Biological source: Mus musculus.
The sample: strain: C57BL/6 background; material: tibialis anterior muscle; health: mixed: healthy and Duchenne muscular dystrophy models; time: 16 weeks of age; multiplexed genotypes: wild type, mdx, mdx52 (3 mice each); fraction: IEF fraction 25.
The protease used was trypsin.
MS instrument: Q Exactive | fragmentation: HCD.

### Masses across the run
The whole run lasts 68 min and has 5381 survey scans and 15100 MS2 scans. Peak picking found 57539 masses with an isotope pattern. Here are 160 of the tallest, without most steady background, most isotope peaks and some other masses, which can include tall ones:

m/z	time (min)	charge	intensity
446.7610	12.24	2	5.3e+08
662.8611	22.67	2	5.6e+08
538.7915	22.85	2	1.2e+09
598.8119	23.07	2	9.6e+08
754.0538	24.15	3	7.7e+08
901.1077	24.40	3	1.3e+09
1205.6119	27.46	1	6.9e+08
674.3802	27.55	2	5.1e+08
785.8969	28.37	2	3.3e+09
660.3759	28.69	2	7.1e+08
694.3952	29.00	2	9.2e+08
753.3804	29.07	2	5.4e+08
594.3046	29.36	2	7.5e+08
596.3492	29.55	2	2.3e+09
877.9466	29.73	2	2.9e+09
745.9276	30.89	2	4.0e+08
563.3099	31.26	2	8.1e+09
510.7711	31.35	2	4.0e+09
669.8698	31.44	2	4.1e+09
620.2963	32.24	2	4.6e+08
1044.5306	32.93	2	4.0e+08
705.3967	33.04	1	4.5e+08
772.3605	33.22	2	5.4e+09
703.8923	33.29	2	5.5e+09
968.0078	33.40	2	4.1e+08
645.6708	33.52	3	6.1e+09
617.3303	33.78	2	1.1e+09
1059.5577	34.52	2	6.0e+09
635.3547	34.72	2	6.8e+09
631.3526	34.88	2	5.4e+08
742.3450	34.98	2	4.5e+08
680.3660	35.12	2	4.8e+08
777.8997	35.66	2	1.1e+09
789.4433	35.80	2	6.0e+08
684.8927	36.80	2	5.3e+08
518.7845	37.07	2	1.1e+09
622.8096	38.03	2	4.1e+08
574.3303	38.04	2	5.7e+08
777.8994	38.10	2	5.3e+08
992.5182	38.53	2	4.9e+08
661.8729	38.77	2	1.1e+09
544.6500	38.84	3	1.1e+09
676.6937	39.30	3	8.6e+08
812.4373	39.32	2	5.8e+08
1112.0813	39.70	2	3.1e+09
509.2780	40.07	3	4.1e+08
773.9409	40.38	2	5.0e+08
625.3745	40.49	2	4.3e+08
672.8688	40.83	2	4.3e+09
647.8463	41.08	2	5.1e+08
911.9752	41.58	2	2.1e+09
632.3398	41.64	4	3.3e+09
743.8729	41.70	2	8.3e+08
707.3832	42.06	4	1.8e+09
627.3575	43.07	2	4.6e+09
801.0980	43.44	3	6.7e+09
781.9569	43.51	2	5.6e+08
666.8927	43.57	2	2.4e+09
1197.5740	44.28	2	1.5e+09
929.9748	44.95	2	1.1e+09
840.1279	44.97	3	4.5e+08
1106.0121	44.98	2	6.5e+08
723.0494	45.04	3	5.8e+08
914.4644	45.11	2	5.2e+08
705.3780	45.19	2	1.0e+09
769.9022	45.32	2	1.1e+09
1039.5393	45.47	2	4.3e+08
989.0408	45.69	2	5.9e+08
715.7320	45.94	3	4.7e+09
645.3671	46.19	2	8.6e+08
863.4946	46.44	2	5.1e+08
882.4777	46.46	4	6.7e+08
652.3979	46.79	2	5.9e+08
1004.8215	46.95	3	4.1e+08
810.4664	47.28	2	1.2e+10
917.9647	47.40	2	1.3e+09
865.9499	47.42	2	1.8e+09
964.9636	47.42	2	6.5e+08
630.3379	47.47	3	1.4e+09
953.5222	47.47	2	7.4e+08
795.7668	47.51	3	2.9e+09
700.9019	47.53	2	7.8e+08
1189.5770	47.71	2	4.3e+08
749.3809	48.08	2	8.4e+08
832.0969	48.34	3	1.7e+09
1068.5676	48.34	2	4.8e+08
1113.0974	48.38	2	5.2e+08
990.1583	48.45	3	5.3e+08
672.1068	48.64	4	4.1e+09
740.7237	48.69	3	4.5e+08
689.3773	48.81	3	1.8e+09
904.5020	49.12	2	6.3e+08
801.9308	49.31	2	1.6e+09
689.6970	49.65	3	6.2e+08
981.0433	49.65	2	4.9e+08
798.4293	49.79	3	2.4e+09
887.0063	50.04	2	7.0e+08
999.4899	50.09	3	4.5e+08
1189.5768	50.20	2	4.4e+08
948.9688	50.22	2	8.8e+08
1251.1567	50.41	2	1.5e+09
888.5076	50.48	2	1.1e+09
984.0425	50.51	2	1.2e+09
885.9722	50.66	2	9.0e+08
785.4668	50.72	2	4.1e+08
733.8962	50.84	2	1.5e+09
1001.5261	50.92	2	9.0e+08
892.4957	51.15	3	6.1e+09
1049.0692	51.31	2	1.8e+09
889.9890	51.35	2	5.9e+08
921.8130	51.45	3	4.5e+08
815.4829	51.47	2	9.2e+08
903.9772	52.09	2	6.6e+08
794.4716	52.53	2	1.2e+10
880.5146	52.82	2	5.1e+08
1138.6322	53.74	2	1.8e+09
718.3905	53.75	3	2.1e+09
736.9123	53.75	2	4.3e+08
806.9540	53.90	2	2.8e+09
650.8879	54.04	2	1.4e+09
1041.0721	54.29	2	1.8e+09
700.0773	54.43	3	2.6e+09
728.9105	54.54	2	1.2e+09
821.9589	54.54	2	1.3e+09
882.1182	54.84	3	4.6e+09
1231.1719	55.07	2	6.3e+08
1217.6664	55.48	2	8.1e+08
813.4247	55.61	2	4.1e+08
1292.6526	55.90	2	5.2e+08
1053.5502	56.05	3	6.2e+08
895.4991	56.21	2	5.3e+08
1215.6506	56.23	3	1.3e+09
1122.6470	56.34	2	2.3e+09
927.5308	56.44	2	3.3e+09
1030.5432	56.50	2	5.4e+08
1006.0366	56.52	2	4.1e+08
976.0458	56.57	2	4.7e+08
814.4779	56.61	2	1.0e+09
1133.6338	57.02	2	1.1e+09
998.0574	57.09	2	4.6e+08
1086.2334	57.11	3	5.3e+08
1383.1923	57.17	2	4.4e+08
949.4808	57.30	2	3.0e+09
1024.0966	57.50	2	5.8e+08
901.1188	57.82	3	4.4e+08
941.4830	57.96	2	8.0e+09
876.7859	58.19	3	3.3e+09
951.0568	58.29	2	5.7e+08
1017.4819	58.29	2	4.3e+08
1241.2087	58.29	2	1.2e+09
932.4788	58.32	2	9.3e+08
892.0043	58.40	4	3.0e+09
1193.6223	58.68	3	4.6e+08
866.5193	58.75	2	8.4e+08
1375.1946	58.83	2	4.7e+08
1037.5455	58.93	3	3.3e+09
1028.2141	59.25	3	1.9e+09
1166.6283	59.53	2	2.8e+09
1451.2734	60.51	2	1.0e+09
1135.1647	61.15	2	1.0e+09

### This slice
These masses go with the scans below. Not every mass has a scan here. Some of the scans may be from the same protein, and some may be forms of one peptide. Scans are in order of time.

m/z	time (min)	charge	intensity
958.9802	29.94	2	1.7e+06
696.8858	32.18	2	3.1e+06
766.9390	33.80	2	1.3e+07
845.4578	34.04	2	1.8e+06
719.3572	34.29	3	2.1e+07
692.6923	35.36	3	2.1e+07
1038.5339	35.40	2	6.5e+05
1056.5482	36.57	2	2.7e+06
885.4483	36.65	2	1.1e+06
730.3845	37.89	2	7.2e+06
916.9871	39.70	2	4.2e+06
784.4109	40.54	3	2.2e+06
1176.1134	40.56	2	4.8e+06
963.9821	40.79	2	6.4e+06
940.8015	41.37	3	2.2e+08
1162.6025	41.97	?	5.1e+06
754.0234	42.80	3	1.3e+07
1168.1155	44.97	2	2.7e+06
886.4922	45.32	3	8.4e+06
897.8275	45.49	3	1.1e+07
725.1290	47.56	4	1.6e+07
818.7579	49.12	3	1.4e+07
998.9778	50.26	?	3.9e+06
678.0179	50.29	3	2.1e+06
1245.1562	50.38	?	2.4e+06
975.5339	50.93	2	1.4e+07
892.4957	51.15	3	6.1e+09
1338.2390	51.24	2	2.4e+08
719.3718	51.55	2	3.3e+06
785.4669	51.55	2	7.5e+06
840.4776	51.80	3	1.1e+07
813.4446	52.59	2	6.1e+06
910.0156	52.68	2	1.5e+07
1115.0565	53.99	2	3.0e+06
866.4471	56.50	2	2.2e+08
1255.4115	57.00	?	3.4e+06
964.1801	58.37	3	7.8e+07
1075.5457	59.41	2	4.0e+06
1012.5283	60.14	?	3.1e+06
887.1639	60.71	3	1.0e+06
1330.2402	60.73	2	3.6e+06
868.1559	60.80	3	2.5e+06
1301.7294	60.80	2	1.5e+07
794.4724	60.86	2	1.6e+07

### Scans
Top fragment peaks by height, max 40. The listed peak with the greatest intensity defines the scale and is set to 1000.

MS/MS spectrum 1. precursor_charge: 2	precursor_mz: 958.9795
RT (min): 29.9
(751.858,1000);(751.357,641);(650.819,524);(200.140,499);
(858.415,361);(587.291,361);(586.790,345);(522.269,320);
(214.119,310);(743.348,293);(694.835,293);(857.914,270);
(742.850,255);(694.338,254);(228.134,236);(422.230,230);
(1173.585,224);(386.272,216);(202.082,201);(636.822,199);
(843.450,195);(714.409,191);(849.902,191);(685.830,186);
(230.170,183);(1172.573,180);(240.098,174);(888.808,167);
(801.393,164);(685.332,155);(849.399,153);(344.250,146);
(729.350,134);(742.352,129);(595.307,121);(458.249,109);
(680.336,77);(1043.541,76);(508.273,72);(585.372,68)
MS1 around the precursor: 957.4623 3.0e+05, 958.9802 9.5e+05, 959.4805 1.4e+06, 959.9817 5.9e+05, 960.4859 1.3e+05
Fragment ions: 751.86 = b11 2+ isotope, 751.36 = b11 2+, 650.82 = b9 2+, 200.14 = int(NL-CO), 858.42 = b13 2+ isotope, 587.29 = b8 2+ isotope, 586.79 = b8 2+, 522.27 = b7 2+, 214.12 = int(NV), 743.35 = b11-NH3 2+ isotope, 694.84 = b10 2+ isotope, 857.91 = b13 2+, 742.85 = b11-NH3 2+, 694.34 = b10 2+, 228.13 = int(NL), 1173.59 = b8 isotope, 386.27 = b1, 202.08 = int(SN), 843.45 = b5, 714.41 = b4, 849.90 = b13-NH3 2+ isotope, 685.83 = b10-NH3 2+, 230.17 = tag ion, 1172.57 = b8, 685.33 = b10-H2O 2+, 849.40 = b13-NH3 2+, 742.35 = b11-H2O 2+, 1043.54 = b7, 585.37 = b3
Leading candidate: (+229.16)-RQAEEAEEQSNVNLA (confident, 99%)
Source protein: Myosin-4 (Myh4, Q5SX39) (or a close relative)

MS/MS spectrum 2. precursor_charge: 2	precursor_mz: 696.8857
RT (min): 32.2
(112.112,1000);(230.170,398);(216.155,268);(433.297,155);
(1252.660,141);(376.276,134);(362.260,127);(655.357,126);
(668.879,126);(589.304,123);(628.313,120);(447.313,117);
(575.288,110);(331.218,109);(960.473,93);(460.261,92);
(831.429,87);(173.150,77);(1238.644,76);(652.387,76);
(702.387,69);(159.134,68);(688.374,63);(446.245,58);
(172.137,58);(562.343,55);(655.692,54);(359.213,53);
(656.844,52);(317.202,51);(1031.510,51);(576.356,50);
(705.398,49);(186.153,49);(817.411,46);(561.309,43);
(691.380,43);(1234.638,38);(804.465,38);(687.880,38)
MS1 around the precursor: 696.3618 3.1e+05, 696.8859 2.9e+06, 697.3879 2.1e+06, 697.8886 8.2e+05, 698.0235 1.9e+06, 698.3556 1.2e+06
Fragment ions: 230.17 = tag ion, 376.28 = y1, 447.31 = y2, 575.29 = b3, 331.22 = b1, 460.26 = b2, 688.37 = b4, 576.36 = y3, 705.40 = y4, 817.41 = b5, 687.88 = prec-H2O 2+
Leading candidate: (+229.16)-TEDLEEAK(+229.16) (confident, 99%)
Source protein: a variant or close relative of Myosin-4 (Myh4, Q5SX39)

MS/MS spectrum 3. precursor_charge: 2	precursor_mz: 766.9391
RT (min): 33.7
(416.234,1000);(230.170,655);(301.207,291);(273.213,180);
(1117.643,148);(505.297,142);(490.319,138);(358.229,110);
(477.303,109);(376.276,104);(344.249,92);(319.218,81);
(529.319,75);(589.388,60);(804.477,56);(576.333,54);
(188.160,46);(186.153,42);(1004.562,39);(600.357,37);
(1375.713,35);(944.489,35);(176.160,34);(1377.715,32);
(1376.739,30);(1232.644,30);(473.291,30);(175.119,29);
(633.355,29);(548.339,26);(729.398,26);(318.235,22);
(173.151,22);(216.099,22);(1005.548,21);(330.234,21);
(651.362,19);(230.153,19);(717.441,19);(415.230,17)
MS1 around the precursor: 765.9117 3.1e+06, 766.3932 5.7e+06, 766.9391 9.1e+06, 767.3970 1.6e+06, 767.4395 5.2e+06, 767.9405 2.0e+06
Fragment ions: 416.23 = b2, 230.17 = tag ion, 301.21 = b1, 273.21 = a1, 1117.64 = y8, 490.32 = y2, 376.28 = y1, 529.32 = b3, 589.39 = y3, 804.48 = y5, 1004.56 = y7, 600.36 = b4, 944.49 = b7, 473.29 = y2-NH3, 729.40 = b5, 216.10 = int(SQ), 717.44 = y4
Leading candidate: (+229.16)-ADIAESQVNK(+229.16) (confident, 99%)
Source protein: Myosin-4 (Myh4, Q5SX39) (or a close relative)

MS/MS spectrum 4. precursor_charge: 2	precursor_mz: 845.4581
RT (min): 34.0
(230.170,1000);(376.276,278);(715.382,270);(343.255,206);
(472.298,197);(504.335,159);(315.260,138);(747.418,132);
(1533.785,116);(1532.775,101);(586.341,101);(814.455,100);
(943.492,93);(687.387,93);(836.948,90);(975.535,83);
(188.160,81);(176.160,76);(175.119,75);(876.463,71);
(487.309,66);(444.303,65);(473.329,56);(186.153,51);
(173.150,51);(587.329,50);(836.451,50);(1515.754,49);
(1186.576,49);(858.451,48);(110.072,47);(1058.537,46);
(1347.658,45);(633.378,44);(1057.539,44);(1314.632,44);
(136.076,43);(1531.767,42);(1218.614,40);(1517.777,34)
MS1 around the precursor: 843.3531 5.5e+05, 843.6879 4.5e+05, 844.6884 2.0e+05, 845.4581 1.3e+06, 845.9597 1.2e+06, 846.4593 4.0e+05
Fragment ions: 230.17 = tag ion, 376.28 = y1, 715.38 = b4, 343.26 = b1, 472.30 = b2, 504.34 = y2, 315.26 = a1, 747.42 = y4, 586.34 = b3, 814.46 = b5, 943.49 = b6, 687.39 = a4, 836.95 = prec-NH3 2+, 975.54 = y6, 876.46 = y5, 487.31 = y2-NH3, 444.30 = a2, 836.45 = prec-H2O 2+, 1186.58 = b8, 858.45 = y5-H2O, 1058.54 = b7 isotope, 1347.66 = y9, 633.38 = y3, 1057.54 = b7, 1314.63 = b9, 1218.61 = y8
Leading candidate: (+229.16)-LENEVENEQK(+229.16) (confident, 99%)
Source protein: Myosin-4 (Myh4, Q5SX39)

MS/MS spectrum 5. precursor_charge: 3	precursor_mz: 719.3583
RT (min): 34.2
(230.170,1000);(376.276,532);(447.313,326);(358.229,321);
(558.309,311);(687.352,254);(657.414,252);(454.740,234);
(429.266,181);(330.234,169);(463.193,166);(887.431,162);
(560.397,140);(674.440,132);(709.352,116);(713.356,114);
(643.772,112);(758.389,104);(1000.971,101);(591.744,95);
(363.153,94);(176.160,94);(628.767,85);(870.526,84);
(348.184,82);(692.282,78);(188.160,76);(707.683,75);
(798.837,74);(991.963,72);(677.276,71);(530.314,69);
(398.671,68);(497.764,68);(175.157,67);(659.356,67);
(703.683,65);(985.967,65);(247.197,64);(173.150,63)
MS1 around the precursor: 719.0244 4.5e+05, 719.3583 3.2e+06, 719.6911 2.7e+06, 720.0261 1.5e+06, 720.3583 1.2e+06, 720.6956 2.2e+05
Fragment ions: none
Leading candidate: not identified

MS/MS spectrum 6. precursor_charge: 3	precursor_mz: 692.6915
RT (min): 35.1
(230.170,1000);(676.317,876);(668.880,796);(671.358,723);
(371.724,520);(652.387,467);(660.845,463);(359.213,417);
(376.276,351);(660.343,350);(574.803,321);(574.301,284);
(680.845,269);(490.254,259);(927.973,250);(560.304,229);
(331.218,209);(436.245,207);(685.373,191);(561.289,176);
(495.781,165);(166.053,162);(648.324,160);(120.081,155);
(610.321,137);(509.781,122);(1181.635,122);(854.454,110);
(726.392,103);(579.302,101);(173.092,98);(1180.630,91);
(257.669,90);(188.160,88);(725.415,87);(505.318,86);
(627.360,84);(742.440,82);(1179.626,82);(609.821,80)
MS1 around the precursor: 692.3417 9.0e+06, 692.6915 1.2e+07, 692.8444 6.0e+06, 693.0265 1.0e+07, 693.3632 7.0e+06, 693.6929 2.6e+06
Fragment ions: 230.17 = tag ion, 676.32 = b4, 671.36 = prec-CH4SO 3+, 652.39 = y3, 359.21 = b1, 376.28 = y1, 490.25 = b2, 331.22 = a1, 561.29 = b3, 648.32 = a4, 120.08 = immonium F, 505.32 = y2, 627.36 = y6 2+
Leading candidate: (+229.16)-EMAN(+0.98)M(+15.99)K(+229.16)EDFEK(+229.16) (confident, 99%)
Source protein: Myosin-4 (Myh4, Q5SX39)

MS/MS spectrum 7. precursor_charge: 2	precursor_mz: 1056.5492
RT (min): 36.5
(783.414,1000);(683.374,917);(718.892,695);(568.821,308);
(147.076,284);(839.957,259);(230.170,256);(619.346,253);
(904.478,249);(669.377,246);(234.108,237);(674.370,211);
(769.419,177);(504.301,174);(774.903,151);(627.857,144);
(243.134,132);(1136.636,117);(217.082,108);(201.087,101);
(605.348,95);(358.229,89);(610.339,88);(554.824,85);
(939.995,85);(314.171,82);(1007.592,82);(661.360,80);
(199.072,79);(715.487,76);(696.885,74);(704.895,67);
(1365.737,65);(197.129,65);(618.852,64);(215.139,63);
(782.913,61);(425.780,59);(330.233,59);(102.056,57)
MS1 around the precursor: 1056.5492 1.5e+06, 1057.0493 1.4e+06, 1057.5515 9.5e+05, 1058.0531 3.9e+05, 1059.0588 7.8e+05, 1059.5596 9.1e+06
Fragment ions: 783.41 = b9 2+, 683.37 = b7 2+, 718.89 = b8 2+, 147.08 = y1, 839.96 = b10 2+, 230.17 = tag ion, 904.48 = b11 2+, 234.11 = y2, 674.37 = b7-H2O 2+, 774.90 = b9-NH3 2+, 243.13 = int(EL), 1136.64 = b5, 217.08 = y2-NH3, 201.09 = int(AE), 358.23 = b1, 940.00 = b12 2+, 314.17 = int(AEL), 1007.59 = b4, 715.49 = b2, 1365.74 = b7, 215.14 = int(EL-CO), 330.23 = a1, 102.06 = immonium E
Leading candidate: (+229.16)-QK(+229.16)YEETQAELEASQ (confident, 99%)
Source protein: Myosin-4 (Myh4, Q5SX39)

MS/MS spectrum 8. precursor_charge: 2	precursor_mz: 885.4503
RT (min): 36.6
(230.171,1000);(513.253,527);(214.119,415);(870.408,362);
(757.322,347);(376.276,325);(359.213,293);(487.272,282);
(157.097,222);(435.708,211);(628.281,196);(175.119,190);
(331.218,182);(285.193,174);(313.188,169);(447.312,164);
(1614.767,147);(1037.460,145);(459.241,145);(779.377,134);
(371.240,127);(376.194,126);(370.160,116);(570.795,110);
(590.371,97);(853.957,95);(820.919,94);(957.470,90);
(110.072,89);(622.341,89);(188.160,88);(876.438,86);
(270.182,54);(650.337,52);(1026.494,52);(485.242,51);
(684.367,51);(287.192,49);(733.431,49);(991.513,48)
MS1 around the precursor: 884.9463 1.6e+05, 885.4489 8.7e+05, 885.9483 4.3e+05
Fragment ions: 230.17 = tag ion, 376.28 = y1, 359.21 = b1, 487.27 = b2, 331.22 = a1, 1037.46 = b6, 779.38 = b4, 622.34 = a3, 876.44 = prec-H2O 2+, 650.34 = b3, 733.43 = y4, 991.51 = y6
Leading candidate: (+229.16)-EQYEEEQ(+0.98)EVK(+229.16) (probable, 95%)
Source protein: a variant or close relative of Myosin-4 (Myh4, Q5SX39)

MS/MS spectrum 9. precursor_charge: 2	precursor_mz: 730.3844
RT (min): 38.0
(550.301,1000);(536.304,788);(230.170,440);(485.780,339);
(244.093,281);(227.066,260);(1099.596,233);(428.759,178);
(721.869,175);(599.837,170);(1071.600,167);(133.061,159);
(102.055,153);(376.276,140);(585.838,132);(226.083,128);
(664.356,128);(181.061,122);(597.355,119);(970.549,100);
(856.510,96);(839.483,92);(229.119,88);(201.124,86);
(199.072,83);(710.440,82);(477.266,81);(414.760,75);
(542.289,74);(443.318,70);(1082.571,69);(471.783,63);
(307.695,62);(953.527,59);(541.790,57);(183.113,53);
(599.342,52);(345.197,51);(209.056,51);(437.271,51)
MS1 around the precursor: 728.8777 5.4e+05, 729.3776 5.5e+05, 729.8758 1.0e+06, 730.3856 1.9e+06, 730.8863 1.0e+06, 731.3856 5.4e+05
Fragment ions: 550.30 = b7 2+, 230.17 = tag ion, 485.78 = b6 2+, 244.09 = y2-H2O, 1099.60 = b7, 428.76 = b5 2+, 721.87 = prec-NH3 2+, 599.84 = b8 2+, 1071.60 = a7, 133.06 = y1, 102.06 = immonium E, 664.36 = b9 2+, 597.36 = b3-NH3, 970.55 = b6, 856.51 = b5, 839.48 = b5-NH3, 229.12 = int(EV), 201.12 = int(EV-CO), 710.44 = b4-NH3, 477.27 = b6-NH3 2+, 542.29 = b7-NH3 2+ isotope, 1082.57 = b7-NH3, 953.53 = b6-NH3, 541.79 = b7-NH3 2+
Leading candidate: (+229.16)-VRELENEVEN (confident, 99%)
Source protein: Myosin-4 (Myh4, Q5SX39)

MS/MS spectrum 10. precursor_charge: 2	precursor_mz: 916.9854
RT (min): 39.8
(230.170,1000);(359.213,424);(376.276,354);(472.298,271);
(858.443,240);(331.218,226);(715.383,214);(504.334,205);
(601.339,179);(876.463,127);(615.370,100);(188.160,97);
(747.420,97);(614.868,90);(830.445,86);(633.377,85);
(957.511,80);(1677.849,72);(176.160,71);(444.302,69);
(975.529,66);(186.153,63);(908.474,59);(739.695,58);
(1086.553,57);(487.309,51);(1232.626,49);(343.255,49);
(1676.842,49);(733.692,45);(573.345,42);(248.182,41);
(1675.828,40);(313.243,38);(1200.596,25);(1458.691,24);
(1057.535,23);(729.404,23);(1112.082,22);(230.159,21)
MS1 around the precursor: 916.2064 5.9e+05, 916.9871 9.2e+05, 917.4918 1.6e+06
Against scan 4, the neutral mass is about 143.05 Da heavier. Shared peaks include that scan's y1, y2, y3, y4, y5 and y6. Shifted by that mass: that scan's b4 to 858.44 (b5 here), b5 to 957.51 (b6 here), b6 to 1086.55 (b7 here), b7 to 1200.60 (b8 here).
Fragment ions: 230.17 = tag ion, 359.21 = b1, 376.28 = y1, 472.30 = b2, 858.44 = b5, 331.22 = a1, 715.38 = b4, 504.33 = y2, 601.34 = b3, 876.46 = y5, 615.37 = y3-H2O, 747.42 = y4, 830.45 = a5, 633.38 = y3, 957.51 = b6, 444.30 = a2, 975.53 = y6, 908.47 = prec-NH3 2+, 1086.55 = b7, 487.31 = y2-NH3, 1232.63 = y8, 573.35 = a3, 1200.60 = b8, 729.40 = y4-H2O
Leading candidate: (+229.16)-ELENE(+14.02)VENEQK(+229.16) (probable, 90%)
Source protein: Myosin-4 (Myh4, Q5SX39)

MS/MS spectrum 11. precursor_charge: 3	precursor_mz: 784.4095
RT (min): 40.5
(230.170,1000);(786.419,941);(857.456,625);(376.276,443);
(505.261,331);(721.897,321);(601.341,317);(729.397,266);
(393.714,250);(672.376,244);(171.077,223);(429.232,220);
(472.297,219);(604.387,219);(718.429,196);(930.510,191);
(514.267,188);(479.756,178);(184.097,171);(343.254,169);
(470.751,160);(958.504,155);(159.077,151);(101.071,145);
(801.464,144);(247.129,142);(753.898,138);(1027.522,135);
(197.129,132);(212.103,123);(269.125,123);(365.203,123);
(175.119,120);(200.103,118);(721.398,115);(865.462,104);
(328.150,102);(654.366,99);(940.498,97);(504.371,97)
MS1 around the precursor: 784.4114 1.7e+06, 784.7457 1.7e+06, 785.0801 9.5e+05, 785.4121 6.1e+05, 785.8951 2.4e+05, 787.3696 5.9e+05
Fragment ions: 230.17 = tag ion, 786.42 = b6, 857.46 = b7, 376.28 = y1, 601.34 = b3, 729.40 = b5, 672.38 = b4, 472.30 = b2, 604.39 = y2, 718.43 = y3, 930.51 = a8, 343.25 = b1, 958.50 = b8, 159.08 = int(SA), 101.07 = immonium Q, 801.46 = y4-CH4SO, 1027.52 = b9-H2O, 200.10 = int(AQ), 865.46 = y4, 654.37 = b4-H2O, 940.50 = b8-H2O
Leading candidate: (+229.16)-LEEAGGATSAQIEM(+15.99)NK(+100.02)K(+229.16) (probable, 90%)
Source protein: Myosin-4 (Myh4, Q5SX39) (or a close relative)

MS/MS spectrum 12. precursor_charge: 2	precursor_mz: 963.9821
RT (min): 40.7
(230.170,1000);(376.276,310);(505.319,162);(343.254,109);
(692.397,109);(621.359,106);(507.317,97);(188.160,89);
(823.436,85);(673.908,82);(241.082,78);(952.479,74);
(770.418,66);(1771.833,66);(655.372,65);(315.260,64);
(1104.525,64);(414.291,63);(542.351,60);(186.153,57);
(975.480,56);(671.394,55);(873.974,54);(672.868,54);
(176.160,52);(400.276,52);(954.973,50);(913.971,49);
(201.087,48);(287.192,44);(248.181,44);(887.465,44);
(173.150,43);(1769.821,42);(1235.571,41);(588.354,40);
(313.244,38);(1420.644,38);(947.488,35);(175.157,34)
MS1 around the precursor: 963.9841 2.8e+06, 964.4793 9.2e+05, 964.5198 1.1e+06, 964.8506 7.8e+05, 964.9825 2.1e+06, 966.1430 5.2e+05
Fragment ions: 230.17 = tag ion, 376.28 = y1, 692.40 = y4, 621.36 = y3, 507.32 = y2, 823.44 = y5, 952.48 = y6, 1104.53 = b7, 975.48 = b6, 954.97 = prec-H2O 2+, 1235.57 = b8, 1420.64 = b10, 947.49 = a6
Leading candidate: (+229.16)-SAETEK(+100.02)EMANMK(+229.16) (likely, 80%)
Source protein: Myosin-4 (Myh4, Q5SX39) (or a close relative), if the peptide is right

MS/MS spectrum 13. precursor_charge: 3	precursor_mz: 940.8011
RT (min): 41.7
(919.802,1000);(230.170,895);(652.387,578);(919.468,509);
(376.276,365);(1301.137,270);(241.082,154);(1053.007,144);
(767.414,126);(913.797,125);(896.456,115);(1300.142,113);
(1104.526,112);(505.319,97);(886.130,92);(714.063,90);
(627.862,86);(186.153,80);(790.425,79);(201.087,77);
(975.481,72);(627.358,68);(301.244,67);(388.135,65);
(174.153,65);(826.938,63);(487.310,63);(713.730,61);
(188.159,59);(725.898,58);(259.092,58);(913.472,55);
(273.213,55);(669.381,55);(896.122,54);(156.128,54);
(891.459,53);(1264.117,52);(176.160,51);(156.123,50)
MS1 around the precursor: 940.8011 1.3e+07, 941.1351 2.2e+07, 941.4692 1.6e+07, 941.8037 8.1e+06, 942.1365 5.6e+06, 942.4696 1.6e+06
Compared with scan 6, the neutral mass is about 744.33 Da heavier. Recurring here: scan 6's y1, y2, y3 and y6 2+.
Fragment ions: 919.80 = prec-CH4SO 3+ isotope, 230.17 = tag ion, 652.39 = y3, 919.47 = prec-CH4SO 3+, 376.28 = y1, 767.41 = y4, 896.46 = y5, 1104.53 = b7, 505.32 = y2, 627.86 = y6 2+ isotope, 975.48 = b6, 627.36 = y6 2+, 487.31 = y2-H2O
Leading candidate: (+229.16)-SAETEK(+100.02)EM(+15.99)ANMK(+229.16)EDFEK(+229.16) (possible, 55%); alternatively (+229.16)-SAETEK(+100.02)EMANM(+15.99)K(+229.16)EDFEK(+229.16) (unlikely, 35%)
The site of the modification is ambiguous.
Source protein: Myosin-4 (Myh4, Q5SX39)

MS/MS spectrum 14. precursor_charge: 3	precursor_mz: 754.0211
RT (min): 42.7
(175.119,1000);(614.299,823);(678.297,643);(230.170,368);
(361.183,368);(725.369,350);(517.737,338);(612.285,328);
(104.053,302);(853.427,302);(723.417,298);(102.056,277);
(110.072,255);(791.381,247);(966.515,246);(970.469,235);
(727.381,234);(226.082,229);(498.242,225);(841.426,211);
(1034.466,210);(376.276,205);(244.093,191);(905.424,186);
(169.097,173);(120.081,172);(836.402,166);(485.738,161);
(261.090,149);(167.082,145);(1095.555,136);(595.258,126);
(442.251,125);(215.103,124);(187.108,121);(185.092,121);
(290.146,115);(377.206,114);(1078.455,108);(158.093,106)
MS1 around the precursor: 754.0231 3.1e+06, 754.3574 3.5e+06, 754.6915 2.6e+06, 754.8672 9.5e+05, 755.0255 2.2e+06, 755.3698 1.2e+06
Fragment ions: 175.12 = y1, 614.30 = b4-CH4SO, 678.30 = b4, 230.17 = tag ion, 361.18 = y3, 725.37 = y6, 612.29 = y5, 104.05 = immonium M, 853.43 = y7, 102.06 = immonium E, 110.07 = immonium H, 791.38 = b5, 966.52 = y8, 970.47 = b7-CH4SO, 727.38 = b5-CH4SO, 226.08 = int(NE-H2O), 498.24 = y4, 841.43 = b6-CH4SO, 1034.47 = b7, 244.09 = int(NE), 905.42 = b6, 836.40 = y7-NH3, 261.09 = int(EM), 1095.56 = y9, 595.26 = y5-NH3, 442.25 = b2-CH4SO, 290.15 = y2, 377.21 = b1, 158.09 = y1-NH3
Leading candidate: (+229.16)-M(+15.99)EGDLNEMEIQLNHAN(+0.98)R (confident, 99%)
Source protein: Myosin-4 (Myh4, Q5SX39) (or a close relative)

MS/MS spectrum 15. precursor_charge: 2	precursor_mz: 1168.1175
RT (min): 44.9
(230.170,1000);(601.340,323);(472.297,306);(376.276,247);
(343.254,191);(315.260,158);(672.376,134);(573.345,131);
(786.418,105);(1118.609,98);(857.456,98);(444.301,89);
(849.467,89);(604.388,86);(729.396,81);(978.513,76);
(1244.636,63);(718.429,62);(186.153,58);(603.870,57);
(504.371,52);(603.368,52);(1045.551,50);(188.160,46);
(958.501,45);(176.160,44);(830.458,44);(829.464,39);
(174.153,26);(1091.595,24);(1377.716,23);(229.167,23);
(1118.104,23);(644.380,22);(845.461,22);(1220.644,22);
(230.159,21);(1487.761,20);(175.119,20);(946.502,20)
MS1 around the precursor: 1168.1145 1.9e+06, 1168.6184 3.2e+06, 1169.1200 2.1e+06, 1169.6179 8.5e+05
Against scan 11, this peptide measures about 15.99 Da lighter. Recurring here: scan 11's b4, b5, b6, b7, b8, y1, y2 and y3. Shifted by that mass: scan 11's y4 to 849.47.
Fragment ions: 230.17 = tag ion, 601.34 = b3, 472.30 = b2, 376.28 = y1, 343.25 = b1, 315.26 = a1, 672.38 = b4, 573.35 = a3, 786.42 = b6, 857.46 = b7, 444.30 = a2, 849.47 = y4, 604.39 = y2, 729.40 = b5, 978.51 = y5, 1244.64 = b11, 718.43 = y3, 958.50 = b8, 829.46 = a7, 1091.60 = y6, 1377.72 = y9, 644.38 = a4
Leading candidate: (+229.16)-LEEAGGATSAQIEMNK(+100.02)K(+229.16) (probable, 90%)
Source protein: Myosin-4 (Myh4, Q5SX39) (or a close relative)

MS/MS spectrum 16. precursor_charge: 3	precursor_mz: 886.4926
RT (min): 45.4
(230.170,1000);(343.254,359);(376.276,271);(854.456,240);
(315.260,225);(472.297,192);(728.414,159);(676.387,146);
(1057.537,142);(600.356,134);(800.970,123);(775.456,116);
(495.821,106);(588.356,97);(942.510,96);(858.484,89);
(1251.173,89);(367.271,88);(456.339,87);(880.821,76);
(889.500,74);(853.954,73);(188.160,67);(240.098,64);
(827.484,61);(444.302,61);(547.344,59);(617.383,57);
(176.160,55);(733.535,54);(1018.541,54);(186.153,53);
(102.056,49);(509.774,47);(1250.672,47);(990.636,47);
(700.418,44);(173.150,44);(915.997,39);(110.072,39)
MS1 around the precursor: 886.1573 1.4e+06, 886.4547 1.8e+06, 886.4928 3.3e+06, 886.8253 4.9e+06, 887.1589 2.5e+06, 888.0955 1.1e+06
Fragment ions: 230.17 = tag ion, 343.25 = b1, 376.28 = y1, 315.26 = a1, 472.30 = b2, 728.41 = b4, 1057.54 = b7, 600.36 = b3, 800.97 = y10 2+, 495.82 = y4 2+, 942.51 = b6, 858.48 = y11 2+, 367.27 = y2 2+, 880.82 = prec-NH3 3+, 827.48 = b5, 444.30 = a2, 733.54 = y2, 102.06 = immonium E, 990.64 = y4, 700.42 = a4, 916.00 = y12 2+
Leading candidate: (+229.16)-LEQQVDDLEGS(-18.01)LEQEK(+229.16)K(+229.16) (possible, 50%); alternatively (+229.16)-LEQQVDDLE(-18.01)GSLEQEK(+229.16)K(+229.16) (unlikely, 20%); alternatively (+229.16)-LEQQVDDLEGSLE(-18.01)QEK(+229.16)K(+229.16) (unlikely, 15%)
The site of the modification is ambiguous.
Source protein: Myosin-4 (Myh4, Q5SX39) (or a close relative)

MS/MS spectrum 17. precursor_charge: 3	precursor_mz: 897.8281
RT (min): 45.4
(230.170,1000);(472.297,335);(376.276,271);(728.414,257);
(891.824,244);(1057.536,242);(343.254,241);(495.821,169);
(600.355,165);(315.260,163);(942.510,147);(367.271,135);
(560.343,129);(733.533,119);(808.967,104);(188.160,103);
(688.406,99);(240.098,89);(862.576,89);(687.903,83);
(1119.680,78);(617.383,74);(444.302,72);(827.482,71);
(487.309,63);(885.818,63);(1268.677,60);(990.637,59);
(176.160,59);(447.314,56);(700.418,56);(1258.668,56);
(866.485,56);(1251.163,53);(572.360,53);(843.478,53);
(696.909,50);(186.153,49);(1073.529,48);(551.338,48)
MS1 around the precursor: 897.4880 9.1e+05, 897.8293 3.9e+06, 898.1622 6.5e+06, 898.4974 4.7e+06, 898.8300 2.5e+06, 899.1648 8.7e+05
Fragment ions: none
Leading candidate: none found

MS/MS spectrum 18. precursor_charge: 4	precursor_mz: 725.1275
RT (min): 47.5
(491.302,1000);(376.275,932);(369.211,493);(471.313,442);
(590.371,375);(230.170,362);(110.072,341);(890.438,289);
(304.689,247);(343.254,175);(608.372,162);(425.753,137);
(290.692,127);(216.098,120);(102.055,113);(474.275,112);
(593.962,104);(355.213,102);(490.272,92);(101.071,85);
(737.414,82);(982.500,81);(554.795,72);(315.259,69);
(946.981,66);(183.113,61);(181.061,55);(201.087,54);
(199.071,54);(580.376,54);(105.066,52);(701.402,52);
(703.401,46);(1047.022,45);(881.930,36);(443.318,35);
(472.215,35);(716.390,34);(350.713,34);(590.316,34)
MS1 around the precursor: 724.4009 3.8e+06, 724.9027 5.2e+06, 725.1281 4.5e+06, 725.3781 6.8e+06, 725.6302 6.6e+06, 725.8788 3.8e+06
Fragment ions: 491.30 = y2, 376.28 = y1, 369.21 = b4 2+, 471.31 = b2, 590.37 = y3, 230.17 = tag ion, 110.07 = immonium H, 890.44 = b13 2+, 304.69 = b3 2+, 343.25 = b1, 608.37 = b3, 425.75 = b5 2+, 216.10 = int(SQ), 102.06 = immonium E, 474.28 = y2-NH3, 593.96 = b13 3+, 490.27 = b6 2+, 101.07 = immonium Q, 737.41 = b4, 982.50 = b15 2+, 554.80 = b7 2+, 315.26 = a1, 946.98 = b14 2+, 201.09 = int(EA), 580.38 = a3, 701.40 = y4-NH3, 1047.02 = b16 2+, 881.93 = b13-NH3 2+, 443.32 = a2, 472.22 = int(ERAD), 590.32 = b8 2+
Leading candidate: (+229.16)-IQHELEEAEERADIAESQVN(+0.98)K(+229.16) (possible, 50%); alternatively (+229.16)-LQHELEEAEERADIAESQVN(+0.98)K(+229.16) (possible, 50%)
The sequence fits with Ile and with Leu.
Source protein: Myosin-4 (Myh4, Q5SX39) (or a close relative)

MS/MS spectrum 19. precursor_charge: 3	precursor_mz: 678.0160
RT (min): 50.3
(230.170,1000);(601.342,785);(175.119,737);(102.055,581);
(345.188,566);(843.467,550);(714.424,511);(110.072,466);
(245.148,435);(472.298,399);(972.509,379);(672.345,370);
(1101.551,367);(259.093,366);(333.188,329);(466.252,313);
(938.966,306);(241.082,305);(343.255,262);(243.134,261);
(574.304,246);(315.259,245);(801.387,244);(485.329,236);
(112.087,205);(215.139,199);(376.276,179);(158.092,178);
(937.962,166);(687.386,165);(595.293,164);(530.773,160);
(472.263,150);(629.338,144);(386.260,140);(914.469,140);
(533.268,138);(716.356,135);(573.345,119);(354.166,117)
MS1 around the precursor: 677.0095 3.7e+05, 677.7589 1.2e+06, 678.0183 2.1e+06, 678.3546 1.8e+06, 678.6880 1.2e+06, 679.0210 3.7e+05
Fragment ions: 230.17 = tag ion, 601.34 = b3, 175.12 = y1, 102.06 = immonium E, 345.19 = y6 2+, 843.47 = b5, 714.42 = b4, 245.15 = y4 2+, 472.30 = b2, 972.51 = b6, 672.35 = prec-NH3 3+, 1101.55 = b7, 259.09 = int(EE), 333.19 = y3, 466.25 = y8 2+, 241.08 = int(EE-H2O), 343.26 = b1, 243.13 = int(EL), 315.26 = a1, 801.39 = y7-NH3, 112.09 = immonium R-NH3, 215.14 = int(EL-CO), 158.09 = y1-NH3, 595.29 = y10 2+, 530.77 = y9 2+, 472.26 = y4-NH3, 914.47 = y8-NH3, 716.36 = y12 2+, 573.35 = a3
Leading candidate: (+229.16)-IEELEEEIEAERASR (confident, 99%)
Source protein: Myosin-4 (Myh4, Q5SX39) (or a close relative)

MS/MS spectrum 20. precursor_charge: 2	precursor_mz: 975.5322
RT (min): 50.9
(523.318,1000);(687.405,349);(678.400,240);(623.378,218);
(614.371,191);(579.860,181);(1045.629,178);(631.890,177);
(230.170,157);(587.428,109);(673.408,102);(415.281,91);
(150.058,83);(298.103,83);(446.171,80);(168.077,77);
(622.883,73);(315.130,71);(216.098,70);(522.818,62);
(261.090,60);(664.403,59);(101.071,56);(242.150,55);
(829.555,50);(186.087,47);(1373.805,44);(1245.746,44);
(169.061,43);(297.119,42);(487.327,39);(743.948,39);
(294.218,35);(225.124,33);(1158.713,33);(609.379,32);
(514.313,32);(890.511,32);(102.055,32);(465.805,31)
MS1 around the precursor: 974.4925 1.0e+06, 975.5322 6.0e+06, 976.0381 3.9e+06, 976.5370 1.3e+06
Fragment ions: 687.41 = b8 2+, 678.40 = b8-H2O 2+, 623.38 = b7 2+, 614.37 = b7-H2O 2+, 579.86 = b6 2+, 1045.63 = b5, 230.17 = tag ion, 587.43 = b1, 150.06 = y1, 446.17 = y4-H2O, 315.13 = int(QGE), 216.10 = int(SQ), 261.09 = y2-H2O, 101.07 = immonium Q, 242.15 = int(QI), 829.56 = b3, 186.09 = int(QG), 1373.81 = b8, 1245.75 = b7, 297.12 = int(QGE-H2O), 743.95 = b9 2+, 1158.71 = b6, 102.06 = immonium E
Leading candidate: (+229.16)-K(+229.16)LETDISQIQGEM (confident, 99%)
Source protein: Myosin-4 (Myh4, Q5SX39) (or a close relative)

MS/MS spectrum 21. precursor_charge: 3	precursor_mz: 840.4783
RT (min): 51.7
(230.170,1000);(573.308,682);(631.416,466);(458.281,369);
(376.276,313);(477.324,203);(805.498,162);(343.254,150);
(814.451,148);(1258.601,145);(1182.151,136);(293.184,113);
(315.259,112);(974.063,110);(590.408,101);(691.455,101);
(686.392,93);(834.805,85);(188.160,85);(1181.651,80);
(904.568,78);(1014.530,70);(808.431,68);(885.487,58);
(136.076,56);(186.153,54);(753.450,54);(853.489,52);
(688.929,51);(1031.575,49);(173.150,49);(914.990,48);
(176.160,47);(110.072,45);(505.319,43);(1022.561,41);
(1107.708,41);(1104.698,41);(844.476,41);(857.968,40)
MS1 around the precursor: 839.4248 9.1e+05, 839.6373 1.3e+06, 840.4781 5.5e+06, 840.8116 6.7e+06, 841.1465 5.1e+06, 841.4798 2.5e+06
Fragment ions: 230.17 = tag ion, 573.31 = b3, 631.42 = y7 2+, 458.28 = b2, 376.28 = y1, 477.32 = y2, 805.50 = y5, 343.25 = b1, 814.45 = b5, 1258.60 = b9, 315.26 = a1, 974.06 = y13 2+, 590.41 = y3, 691.46 = y4, 686.39 = b4, 834.81 = prec-NH3 3+, 904.57 = y6, 1014.53 = b7, 808.43 = b10 2+, 885.49 = b6, 753.45 = y9 2+, 853.49 = y11 2+, 688.93 = y8 2+, 1031.58 = y14 2+, 914.99 = b12 2+, 1022.56 = y14-H2O 2+, 857.97 = b11 2+
Leading candidate: (+229.16)-LDDLQAEEDK(+229.16)VNTLTK(+229.16) (confident, 99%)
Source protein: Myosin-4 (Myh4, Q5SX39) (or a close relative)

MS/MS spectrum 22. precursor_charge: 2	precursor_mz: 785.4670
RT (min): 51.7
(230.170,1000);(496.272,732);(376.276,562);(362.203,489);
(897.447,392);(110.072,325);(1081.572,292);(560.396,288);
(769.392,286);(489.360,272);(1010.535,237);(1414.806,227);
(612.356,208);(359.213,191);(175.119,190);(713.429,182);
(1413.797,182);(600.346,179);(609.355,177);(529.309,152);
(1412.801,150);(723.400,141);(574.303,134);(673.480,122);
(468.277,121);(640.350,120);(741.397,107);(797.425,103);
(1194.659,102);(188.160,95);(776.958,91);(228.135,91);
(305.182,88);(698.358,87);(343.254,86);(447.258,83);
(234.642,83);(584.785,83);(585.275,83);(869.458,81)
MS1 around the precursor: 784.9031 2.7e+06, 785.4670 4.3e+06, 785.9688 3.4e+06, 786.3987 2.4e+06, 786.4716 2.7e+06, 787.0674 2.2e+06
Fragment ions: 230.17 = tag ion, 376.28 = y1, 897.45 = b6, 1081.57 = b8, 560.40 = y3, 769.39 = b5, 489.36 = y2, 1010.54 = b7, 612.36 = a4, 673.48 = y4, 640.35 = b4, 741.40 = a5, 1194.66 = b9, 776.96 = prec-NH3 2+, 343.25 = b1, 869.46 = a6
Leading candidate: (+229.16)-LD(-18.01)EAEQLALK(+229.16) (possible, 40%); alternatively (+229.16)-LD(-18.01)EAEQIALK(+229.16) (possible, 40%)
The sequence fits with Ile and with Leu.
Source protein: Myosin-4 (Myh4, Q5SX39) (or a close relative)

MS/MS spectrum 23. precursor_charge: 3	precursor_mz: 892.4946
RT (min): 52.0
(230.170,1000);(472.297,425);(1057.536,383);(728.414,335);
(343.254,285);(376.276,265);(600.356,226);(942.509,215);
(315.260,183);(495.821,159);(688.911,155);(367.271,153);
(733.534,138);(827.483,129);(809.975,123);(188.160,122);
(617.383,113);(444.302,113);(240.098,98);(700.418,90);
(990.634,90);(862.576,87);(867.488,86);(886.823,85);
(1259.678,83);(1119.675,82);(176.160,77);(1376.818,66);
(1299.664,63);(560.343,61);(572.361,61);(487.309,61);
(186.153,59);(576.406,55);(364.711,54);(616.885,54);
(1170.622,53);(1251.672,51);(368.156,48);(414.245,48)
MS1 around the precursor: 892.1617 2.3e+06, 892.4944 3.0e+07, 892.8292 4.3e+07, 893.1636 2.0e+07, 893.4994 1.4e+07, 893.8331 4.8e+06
Fragment ions: 230.17 = tag ion, 472.30 = b2, 1057.54 = b7, 728.41 = b4, 343.25 = b1, 376.28 = y1, 600.36 = b3, 942.51 = b6, 315.26 = a1, 495.82 = y4 2+, 688.91 = y8 2+, 367.27 = y2 2+, 733.53 = y2, 827.48 = b5, 809.98 = y10 2+, 444.30 = a2, 700.42 = a4, 990.63 = y4, 862.58 = y3, 867.49 = y11 2+, 886.82 = prec-NH3 3+, 1119.68 = y5, 1376.82 = y8, 1299.66 = b9, 560.34 = y5 2+, 572.36 = a3, 487.31 = y4-NH3 2+, 616.89 = y6 2+, 1170.62 = b8
Leading candidate: (+229.16)-LEQQVDDLEGSLEQEK(+229.16)K(+229.16) (confident, 99%)
Source protein: Myosin-4 (Myh4, Q5SX39) (or a close relative)

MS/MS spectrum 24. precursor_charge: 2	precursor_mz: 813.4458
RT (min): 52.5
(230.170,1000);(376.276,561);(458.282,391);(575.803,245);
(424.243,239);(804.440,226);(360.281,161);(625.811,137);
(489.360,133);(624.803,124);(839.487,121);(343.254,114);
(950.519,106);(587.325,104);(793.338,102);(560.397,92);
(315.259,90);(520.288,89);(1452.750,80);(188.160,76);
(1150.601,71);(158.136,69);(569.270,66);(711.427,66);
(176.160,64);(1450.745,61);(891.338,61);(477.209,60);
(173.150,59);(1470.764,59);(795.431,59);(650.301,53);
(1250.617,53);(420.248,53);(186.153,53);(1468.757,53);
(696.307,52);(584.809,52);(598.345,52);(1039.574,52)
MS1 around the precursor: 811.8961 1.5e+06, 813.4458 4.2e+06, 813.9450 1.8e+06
Fragment ions: none
Leading candidate: unidentified

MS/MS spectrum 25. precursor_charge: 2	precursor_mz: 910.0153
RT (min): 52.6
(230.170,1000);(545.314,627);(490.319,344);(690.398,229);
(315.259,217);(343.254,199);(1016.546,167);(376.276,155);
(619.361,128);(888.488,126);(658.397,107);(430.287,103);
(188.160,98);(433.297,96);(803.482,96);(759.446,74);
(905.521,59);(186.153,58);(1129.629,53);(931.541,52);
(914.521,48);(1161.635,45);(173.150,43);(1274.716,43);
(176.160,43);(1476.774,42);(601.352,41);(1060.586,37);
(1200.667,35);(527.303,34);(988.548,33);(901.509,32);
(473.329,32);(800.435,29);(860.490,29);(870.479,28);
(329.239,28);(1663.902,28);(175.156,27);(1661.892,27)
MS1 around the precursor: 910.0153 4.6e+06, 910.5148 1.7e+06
Fragment ions: 230.17 = tag ion, 545.31 = b3, 490.32 = y3, 690.40 = y5, 315.26 = a1, 343.25 = b1, 1016.55 = b7, 376.28 = y1, 619.36 = y4, 888.49 = b6, 658.40 = b4, 430.29 = b2, 433.30 = y2, 803.48 = y6, 759.45 = b5, 1129.63 = b8, 931.54 = y7, 914.52 = y7-NH3, 1161.64 = y9, 1274.72 = y10, 1476.77 = y12, 601.35 = y4-H2O, 1060.59 = y8, 1200.67 = b9, 527.30 = b3-H2O, 988.55 = a7, 901.51 = prec-NH3 2+, 860.49 = a6, 870.48 = b6-H2O
Leading candidate: (+229.16)-ISDLTEQIAEGGK(+229.16) (confident, 99%)
Source protein: Myosin-4 (Myh4, Q5SX39) (or a close relative)

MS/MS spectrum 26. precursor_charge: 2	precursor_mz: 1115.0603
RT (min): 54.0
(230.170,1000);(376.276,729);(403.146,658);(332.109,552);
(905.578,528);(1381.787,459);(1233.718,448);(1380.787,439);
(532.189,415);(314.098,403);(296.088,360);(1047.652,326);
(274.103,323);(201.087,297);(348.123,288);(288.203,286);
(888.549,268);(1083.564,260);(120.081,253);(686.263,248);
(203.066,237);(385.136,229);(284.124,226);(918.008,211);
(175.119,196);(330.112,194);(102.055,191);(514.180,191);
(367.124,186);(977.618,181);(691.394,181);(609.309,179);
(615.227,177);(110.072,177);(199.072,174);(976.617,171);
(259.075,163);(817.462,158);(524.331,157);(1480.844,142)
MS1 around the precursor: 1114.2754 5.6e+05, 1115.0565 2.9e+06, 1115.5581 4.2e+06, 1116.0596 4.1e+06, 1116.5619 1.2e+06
Fragment ions: 230.17 = tag ion, 376.28 = y1, 403.15 = b4, 332.11 = b3, 905.58 = y5, 1381.79 = y10 isotope, 1233.72 = y9, 1380.79 = y10, 532.19 = b5, 314.10 = b3-H2O, 1047.65 = y7, 274.10 = int(SDA), 201.09 = int(AE), 348.12 = int(AEM(+15.99)), 888.55 = y5-NH3, 120.08 = immonium F, 686.26 = b7-CH4SO, 203.07 = int(SD), 385.14 = b4-H2O, 330.11 = int(AEM(+15.99)-H2O), 102.06 = a1, 514.18 = b5-H2O, 977.62 = y6 isotope, 615.23 = b6-CH4SO, 199.07 = b2-H2O, 976.62 = y6
Leading candidate: (+42.01)-SSDAEM(+15.99)AVFGEAAPYLRK(+229.16) (confident, 99%)
Source protein: Myosin-4 (Myh4, Q5SX39) (or a close relative)

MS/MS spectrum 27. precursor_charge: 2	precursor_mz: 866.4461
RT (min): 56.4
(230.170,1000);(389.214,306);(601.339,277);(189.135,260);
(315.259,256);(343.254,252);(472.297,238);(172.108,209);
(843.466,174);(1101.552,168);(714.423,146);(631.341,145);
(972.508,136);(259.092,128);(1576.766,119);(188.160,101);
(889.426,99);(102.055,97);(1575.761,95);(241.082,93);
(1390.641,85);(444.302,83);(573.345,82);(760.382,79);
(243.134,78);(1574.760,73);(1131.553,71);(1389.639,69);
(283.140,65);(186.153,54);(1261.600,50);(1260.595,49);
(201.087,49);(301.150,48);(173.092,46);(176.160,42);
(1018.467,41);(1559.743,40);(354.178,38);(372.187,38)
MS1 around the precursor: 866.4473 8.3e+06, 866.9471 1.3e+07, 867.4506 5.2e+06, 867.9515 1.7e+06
Fragment ions: 230.17 = tag ion, 389.21 = y3, 601.34 = b3, 189.14 = y1, 315.26 = a1, 343.25 = b1, 472.30 = b2, 172.11 = y1-NH3, 843.47 = b5, 1101.55 = b7, 714.42 = b4, 631.34 = y5, 972.51 = b6, 259.09 = int(EE), 889.43 = y7, 102.06 = immonium E, 241.08 = int(EE-H2O), 1390.64 = y11 isotope, 444.30 = a2, 573.35 = a3, 760.38 = y6, 243.13 = int(EL), 1131.55 = y9, 1389.64 = y11, 1261.60 = y10 isotope, 1260.60 = y10, 201.09 = int(EA), 301.15 = y2-NH3, 173.09 = int(EA-CO), 1018.47 = y8, 372.19 = y3-NH3
Leading candidate: (+229.16)-IEELEEEIEAER(+14.02) (possible, 45%); alternatively (+229.16)-IEELEEELEAER(+14.02) (possible, 45%)
The sequence fits with Ile and with Leu.
Source protein: Myosin-4 (Myh4, Q5SX39) (or a close relative)

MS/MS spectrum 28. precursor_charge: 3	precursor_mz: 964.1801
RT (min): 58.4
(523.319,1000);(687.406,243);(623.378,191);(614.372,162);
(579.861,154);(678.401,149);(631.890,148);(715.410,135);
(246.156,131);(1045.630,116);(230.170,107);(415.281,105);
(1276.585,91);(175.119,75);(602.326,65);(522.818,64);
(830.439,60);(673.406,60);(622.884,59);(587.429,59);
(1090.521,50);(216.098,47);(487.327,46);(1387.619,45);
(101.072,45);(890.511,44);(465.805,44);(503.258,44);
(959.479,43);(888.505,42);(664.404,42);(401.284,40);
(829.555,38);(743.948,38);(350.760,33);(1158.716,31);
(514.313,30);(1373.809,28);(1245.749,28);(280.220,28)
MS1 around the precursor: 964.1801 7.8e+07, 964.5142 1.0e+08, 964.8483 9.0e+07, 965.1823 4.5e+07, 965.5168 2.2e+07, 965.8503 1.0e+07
Against scan 20, this peptide measures about 940.47 Da heavier. Recurring here: scan 20's b5, b6, b6 2+, b7, b7 2+, b8, b8 2+ and b9 2+. Shifted by that mass: that scan's y1 to 1090.52 (y9 here).
Fragment ions: 523.32 = b5 2+, 687.41 = b8 2+, 623.38 = b7 2+, 614.37 = b7-H2O 2+, 579.86 = b6 2+, 678.40 = b8-H2O 2+, 715.41 = y6, 246.16 = y2, 1045.63 = b5, 230.17 = tag ion, 415.28 = b3 2+, 1276.59 = y11, 175.12 = y1, 602.33 = y5, 830.44 = y7, 587.43 = b1, 1090.52 = y9, 216.10 = int(SQ), 1387.62 = y12-NH3, 101.07 = immonium Q, 465.81 = b4 2+, 503.26 = y4, 959.48 = y8, 829.56 = b3, 743.95 = b9 2+, 350.76 = b2 2+, 1158.72 = b6, 514.31 = b5-H2O 2+, 1373.81 = b8, 1245.75 = b7
Leading candidate: (+229.16)-K(+229.16)LETDISQIQGEMEDIVQEAR (confident, 99%)
Source protein: Myosin-4 (Myh4, Q5SX39) (or a close relative)

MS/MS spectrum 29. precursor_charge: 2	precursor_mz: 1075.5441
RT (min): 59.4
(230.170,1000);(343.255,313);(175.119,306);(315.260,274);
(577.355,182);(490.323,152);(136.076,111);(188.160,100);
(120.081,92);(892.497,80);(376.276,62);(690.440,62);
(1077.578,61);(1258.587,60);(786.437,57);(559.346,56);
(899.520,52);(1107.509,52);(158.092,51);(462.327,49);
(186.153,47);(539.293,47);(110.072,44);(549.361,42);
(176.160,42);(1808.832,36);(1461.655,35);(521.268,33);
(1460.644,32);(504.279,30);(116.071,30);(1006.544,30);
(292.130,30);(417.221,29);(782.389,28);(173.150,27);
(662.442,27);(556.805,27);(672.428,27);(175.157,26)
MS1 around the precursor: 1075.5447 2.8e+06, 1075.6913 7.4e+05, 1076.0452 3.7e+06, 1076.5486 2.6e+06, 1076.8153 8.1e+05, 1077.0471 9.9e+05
Fragment ions: 230.17 = tag ion, 343.26 = b1, 175.12 = y1, 315.26 = a1, 577.36 = b3, 490.32 = b2, 136.08 = immonium Y, 120.08 = immonium F, 892.50 = b6, 690.44 = b4, 1077.58 = b8, 1258.59 = y10, 559.35 = b3-H2O, 158.09 = y1-NH3, 462.33 = a2, 549.36 = a3, 1461.66 = y12 isotope, 1460.64 = y12, 504.28 = y4, 1006.54 = b7, 292.13 = int(YQ), 782.39 = y6, 662.44 = a4, 672.43 = b4-H2O
Leading candidate: (+229.16)-IFSISDNAYQFMLTDR (confident, 99%)
Source protein: Myosin-4 (Myh4, Q5SX39) (or a close relative)

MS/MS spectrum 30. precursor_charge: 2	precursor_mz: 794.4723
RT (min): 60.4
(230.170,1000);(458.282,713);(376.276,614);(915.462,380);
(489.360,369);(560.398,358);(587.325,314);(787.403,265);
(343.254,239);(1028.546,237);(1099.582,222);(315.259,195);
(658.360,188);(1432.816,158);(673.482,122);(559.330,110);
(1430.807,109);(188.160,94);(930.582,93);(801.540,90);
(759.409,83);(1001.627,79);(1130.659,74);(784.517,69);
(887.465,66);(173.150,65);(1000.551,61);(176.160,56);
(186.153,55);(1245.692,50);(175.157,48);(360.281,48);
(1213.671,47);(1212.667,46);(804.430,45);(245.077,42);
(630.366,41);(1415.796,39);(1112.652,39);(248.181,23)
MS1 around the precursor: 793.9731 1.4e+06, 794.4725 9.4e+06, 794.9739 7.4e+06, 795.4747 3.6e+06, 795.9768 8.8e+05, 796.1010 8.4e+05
Fragment ions: 230.17 = tag ion, 458.28 = b2, 376.28 = y1, 915.46 = b6, 489.36 = y2, 560.40 = y3, 587.33 = b3, 787.40 = b5, 343.25 = b1, 1028.55 = b7, 1099.58 = b8, 315.26 = a1, 658.36 = b4, 673.48 = y4, 559.33 = a3, 930.58 = y6, 801.54 = y5, 759.41 = a5, 1001.63 = y7, 1130.66 = y8, 784.52 = y5-NH3, 887.47 = a6, 1000.55 = a7, 1245.69 = y9, 1213.67 = b9 isotope, 1212.67 = b9, 245.08 = int(DE), 630.37 = a4, 1112.65 = y8-H2O
Leading candidate: (+229.16)-LDEAEQLALK(+229.16) (possible, 50%); alternatively (+229.16)-LDEAEQIALK(+229.16) (possible, 50%)
The sequence fits with Ile and with Leu.
Source protein: Myosin-4 (Myh4, Q5SX39) (or a close relative)

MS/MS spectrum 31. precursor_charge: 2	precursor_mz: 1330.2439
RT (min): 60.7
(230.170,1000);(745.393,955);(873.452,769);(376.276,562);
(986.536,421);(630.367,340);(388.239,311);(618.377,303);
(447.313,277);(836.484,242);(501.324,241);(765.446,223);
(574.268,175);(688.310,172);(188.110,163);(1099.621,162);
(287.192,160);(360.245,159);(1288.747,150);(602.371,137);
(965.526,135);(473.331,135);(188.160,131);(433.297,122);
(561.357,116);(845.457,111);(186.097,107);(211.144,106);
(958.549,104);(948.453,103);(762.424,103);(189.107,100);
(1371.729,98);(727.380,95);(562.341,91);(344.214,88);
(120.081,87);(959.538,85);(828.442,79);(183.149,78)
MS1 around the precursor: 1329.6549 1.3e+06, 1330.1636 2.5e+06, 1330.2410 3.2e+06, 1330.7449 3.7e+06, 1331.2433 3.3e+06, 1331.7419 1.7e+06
Fragment ions: 230.17 = tag ion, 745.39 = b5, 873.45 = b6, 376.28 = y1, 986.54 = b7, 630.37 = b4, 388.24 = b2, 618.38 = y4, 447.31 = y2, 836.48 = y6, 501.32 = b3, 765.45 = y5, 1099.62 = b8, 287.19 = b1, 360.25 = a2, 1288.75 = y10, 602.37 = a4, 965.53 = y7, 473.33 = a3, 561.36 = y3, 845.46 = a6, 211.14 = int(PL), 1371.73 = b11, 727.38 = b5-H2O, 120.08 = immonium F, 183.15 = int(PL-CO)
Leading candidate: (+229.16)-GTLEDQIISANPLLEAFGNAK(+229.16) (confident, 99%)
Source protein: Myosin-4 (Myh4, Q5SX39) (or a close relative)

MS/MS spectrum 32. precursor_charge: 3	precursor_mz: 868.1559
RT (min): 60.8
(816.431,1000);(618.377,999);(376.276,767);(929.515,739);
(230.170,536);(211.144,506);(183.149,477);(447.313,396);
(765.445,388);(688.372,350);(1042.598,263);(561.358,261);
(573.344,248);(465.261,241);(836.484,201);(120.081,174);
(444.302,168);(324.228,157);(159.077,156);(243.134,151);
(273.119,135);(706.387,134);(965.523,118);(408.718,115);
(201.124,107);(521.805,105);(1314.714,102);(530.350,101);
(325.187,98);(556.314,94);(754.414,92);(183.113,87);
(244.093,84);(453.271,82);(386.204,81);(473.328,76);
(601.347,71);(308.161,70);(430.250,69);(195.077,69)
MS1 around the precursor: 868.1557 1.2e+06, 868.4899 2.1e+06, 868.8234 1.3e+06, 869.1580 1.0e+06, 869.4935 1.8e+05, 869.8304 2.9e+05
Against scan 31, this peptide measures about 57.03 Da lighter. Recurring here: scan 31's y1, y2, y3, y4, y5, y6 and y7. Moved by the same mass: scan 31's b3 to 444.30 (b2 here), b4 to 573.34 (b3 here), b5 to 688.37 (b4 here), b6 to 816.43 (b5 here), b7 to 929.52 (b6 here).
Fragment ions: 816.43 = b5, 618.38 = y4, 376.28 = y1, 929.52 = b6, 230.17 = tag ion, 211.14 = int(PL), 183.15 = int(PL-CO), 447.31 = y2, 765.45 = y5, 688.37 = b4, 1042.60 = b7, 561.36 = y3, 573.34 = b3, 836.48 = y6, 120.08 = immonium F, 444.30 = b2, 324.23 = int(PLL), 159.08 = int(SA), 243.13 = int(LE), 273.12 = int(SAN), 965.52 = y7, 201.12 = int(IS), 1314.71 = b10, 325.19 = int(NPL), 183.11 = int(IS-H2O), 244.09 = int(DQ), 453.27 = int(PLLE), 386.20 = int(ISAN), 601.35 = y4-NH3
Leading candidate: (+229.16)-TLEDQIISANPLLEAFGNAK(+229.16) (confident, 99%)
Source protein: Myosin-4 (Myh4, Q5SX39) (or a close relative)

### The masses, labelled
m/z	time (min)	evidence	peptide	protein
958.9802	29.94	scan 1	(+229.16)-RQAEEAEEQSNVNLA	Myh4 (or a close relative)
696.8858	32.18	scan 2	(+229.16)-TEDLEEAK(+229.16)	a variant or close relative of Myh4
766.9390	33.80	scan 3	(+229.16)-ADIAESQVNK(+229.16)	Myh4 (or a close relative)
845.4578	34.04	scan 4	(+229.16)-LENEVENEQK(+229.16)	Myh4
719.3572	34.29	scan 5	unlabelled	-
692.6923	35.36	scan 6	(+229.16)-EMAN(+0.98)M(+15.99)K(+229.16)EDFEK(+229.16)	Myh4
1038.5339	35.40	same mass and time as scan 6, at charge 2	(+229.16)-EMAN(+0.98)M(+15.99)K(+229.16)EDFEK(+229.16)	Myh4
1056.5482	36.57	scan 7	(+229.16)-QK(+229.16)YEETQAELEASQ	Myh4
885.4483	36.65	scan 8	(+229.16)-EQYEEEQ(+0.98)EVK(+229.16)	a variant or close relative of Myh4
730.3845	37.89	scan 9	(+229.16)-VRELENEVEN	Myh4
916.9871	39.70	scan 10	(+229.16)-ELENE(+14.02)VENEQK(+229.16)	Myh4
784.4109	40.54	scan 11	(+229.16)-LEEAGGATSAQIEM(+15.99)NK(+100.02)K(+229.16)	Myh4 (or a close relative)
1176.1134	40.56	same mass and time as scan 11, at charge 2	(+229.16)-LEEAGGATSAQIEM(+15.99)NK(+100.02)K(+229.16)	Myh4 (or a close relative)
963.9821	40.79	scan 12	(+229.16)-SAETEK(+100.02)EMANMK(+229.16) (uncertain)	Myh4 (or a close relative), if the peptide is right
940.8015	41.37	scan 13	(+229.16)-SAETEK(+100.02)EM(+15.99)ANMK(+229.16)EDFEK(+229.16) (site uncertain)	Myh4
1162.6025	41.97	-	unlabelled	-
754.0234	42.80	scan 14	(+229.16)-M(+15.99)EGDLNEMEIQLNHAN(+0.98)R	Myh4 (or a close relative)
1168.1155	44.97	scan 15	(+229.16)-LEEAGGATSAQIEMNK(+100.02)K(+229.16)	Myh4 (or a close relative)
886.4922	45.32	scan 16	(+229.16)-LEQQVDDLEGS(-18.01)LEQEK(+229.16)K(+229.16) (site uncertain)	Myh4 (or a close relative)
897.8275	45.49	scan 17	unlabelled	-
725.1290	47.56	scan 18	(+229.16)-IQHELEEAEERADIAESQVN(+0.98)K(+229.16) (I or L uncertain)	Myh4 (or a close relative)
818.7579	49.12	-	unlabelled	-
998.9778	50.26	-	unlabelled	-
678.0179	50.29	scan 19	(+229.16)-IEELEEEIEAERASR	Myh4 (or a close relative)
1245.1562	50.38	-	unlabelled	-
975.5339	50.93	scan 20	(+229.16)-K(+229.16)LETDISQIQGEM	Myh4 (or a close relative)
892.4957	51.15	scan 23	(+229.16)-LEQQVDDLEGSLEQEK(+229.16)K(+229.16)	Myh4 (or a close relative)
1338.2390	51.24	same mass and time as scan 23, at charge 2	(+229.16)-LEQQVDDLEGSLEQEK(+229.16)K(+229.16)	Myh4 (or a close relative)
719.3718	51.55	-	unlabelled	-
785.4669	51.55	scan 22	(+229.16)-LD(-18.01)EAEQLALK(+229.16) (I or L uncertain)	Myh4 (or a close relative)
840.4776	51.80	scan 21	(+229.16)-LDDLQAEEDK(+229.16)VNTLTK(+229.16)	Myh4 (or a close relative)
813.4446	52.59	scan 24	unlabelled	-
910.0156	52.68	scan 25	(+229.16)-ISDLTEQIAEGGK(+229.16)	Myh4 (or a close relative)
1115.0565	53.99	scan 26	(+42.01)-SSDAEM(+15.99)AVFGEAAPYLRK(+229.16)	Myh4 (or a close relative)
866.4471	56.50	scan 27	(+229.16)-IEELEEEIEAER(+14.02) (I or L uncertain)	Myh4 (or a close relative)
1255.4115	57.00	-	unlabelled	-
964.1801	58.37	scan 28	(+229.16)-K(+229.16)LETDISQIQGEMEDIVQEAR	Myh4 (or a close relative)
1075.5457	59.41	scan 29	(+229.16)-IFSISDNAYQFMLTDR	Myh4 (or a close relative)
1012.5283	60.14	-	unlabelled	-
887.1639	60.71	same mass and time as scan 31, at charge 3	(+229.16)-GTLEDQIISANPLLEAFGNAK(+229.16)	Myh4 (or a close relative)
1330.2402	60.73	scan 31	(+229.16)-GTLEDQIISANPLLEAFGNAK(+229.16)	Myh4 (or a close relative)
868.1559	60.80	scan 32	(+229.16)-TLEDQIISANPLLEAFGNAK(+229.16)	Myh4 (or a close relative)
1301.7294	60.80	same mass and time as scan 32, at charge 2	(+229.16)-TLEDQIISANPLLEAFGNAK(+229.16)	Myh4 (or a close relative)
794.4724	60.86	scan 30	(+229.16)-LDEAEQLALK(+229.16) (I or L uncertain)	Myh4 (or a close relative)

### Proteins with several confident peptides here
- Scans 1, 2, 3, 4, 6, 7, 8, 9, 10, 11, 13, 14, 15, 16, 18, 19, 20, 21, 22, 23, 25, 26, 27, 28, 29, 30, 31 and 32: 25 peptides of Myosin-4 (Myh4, Q5SX39) or of its close relatives. Scan 12 may belong here too.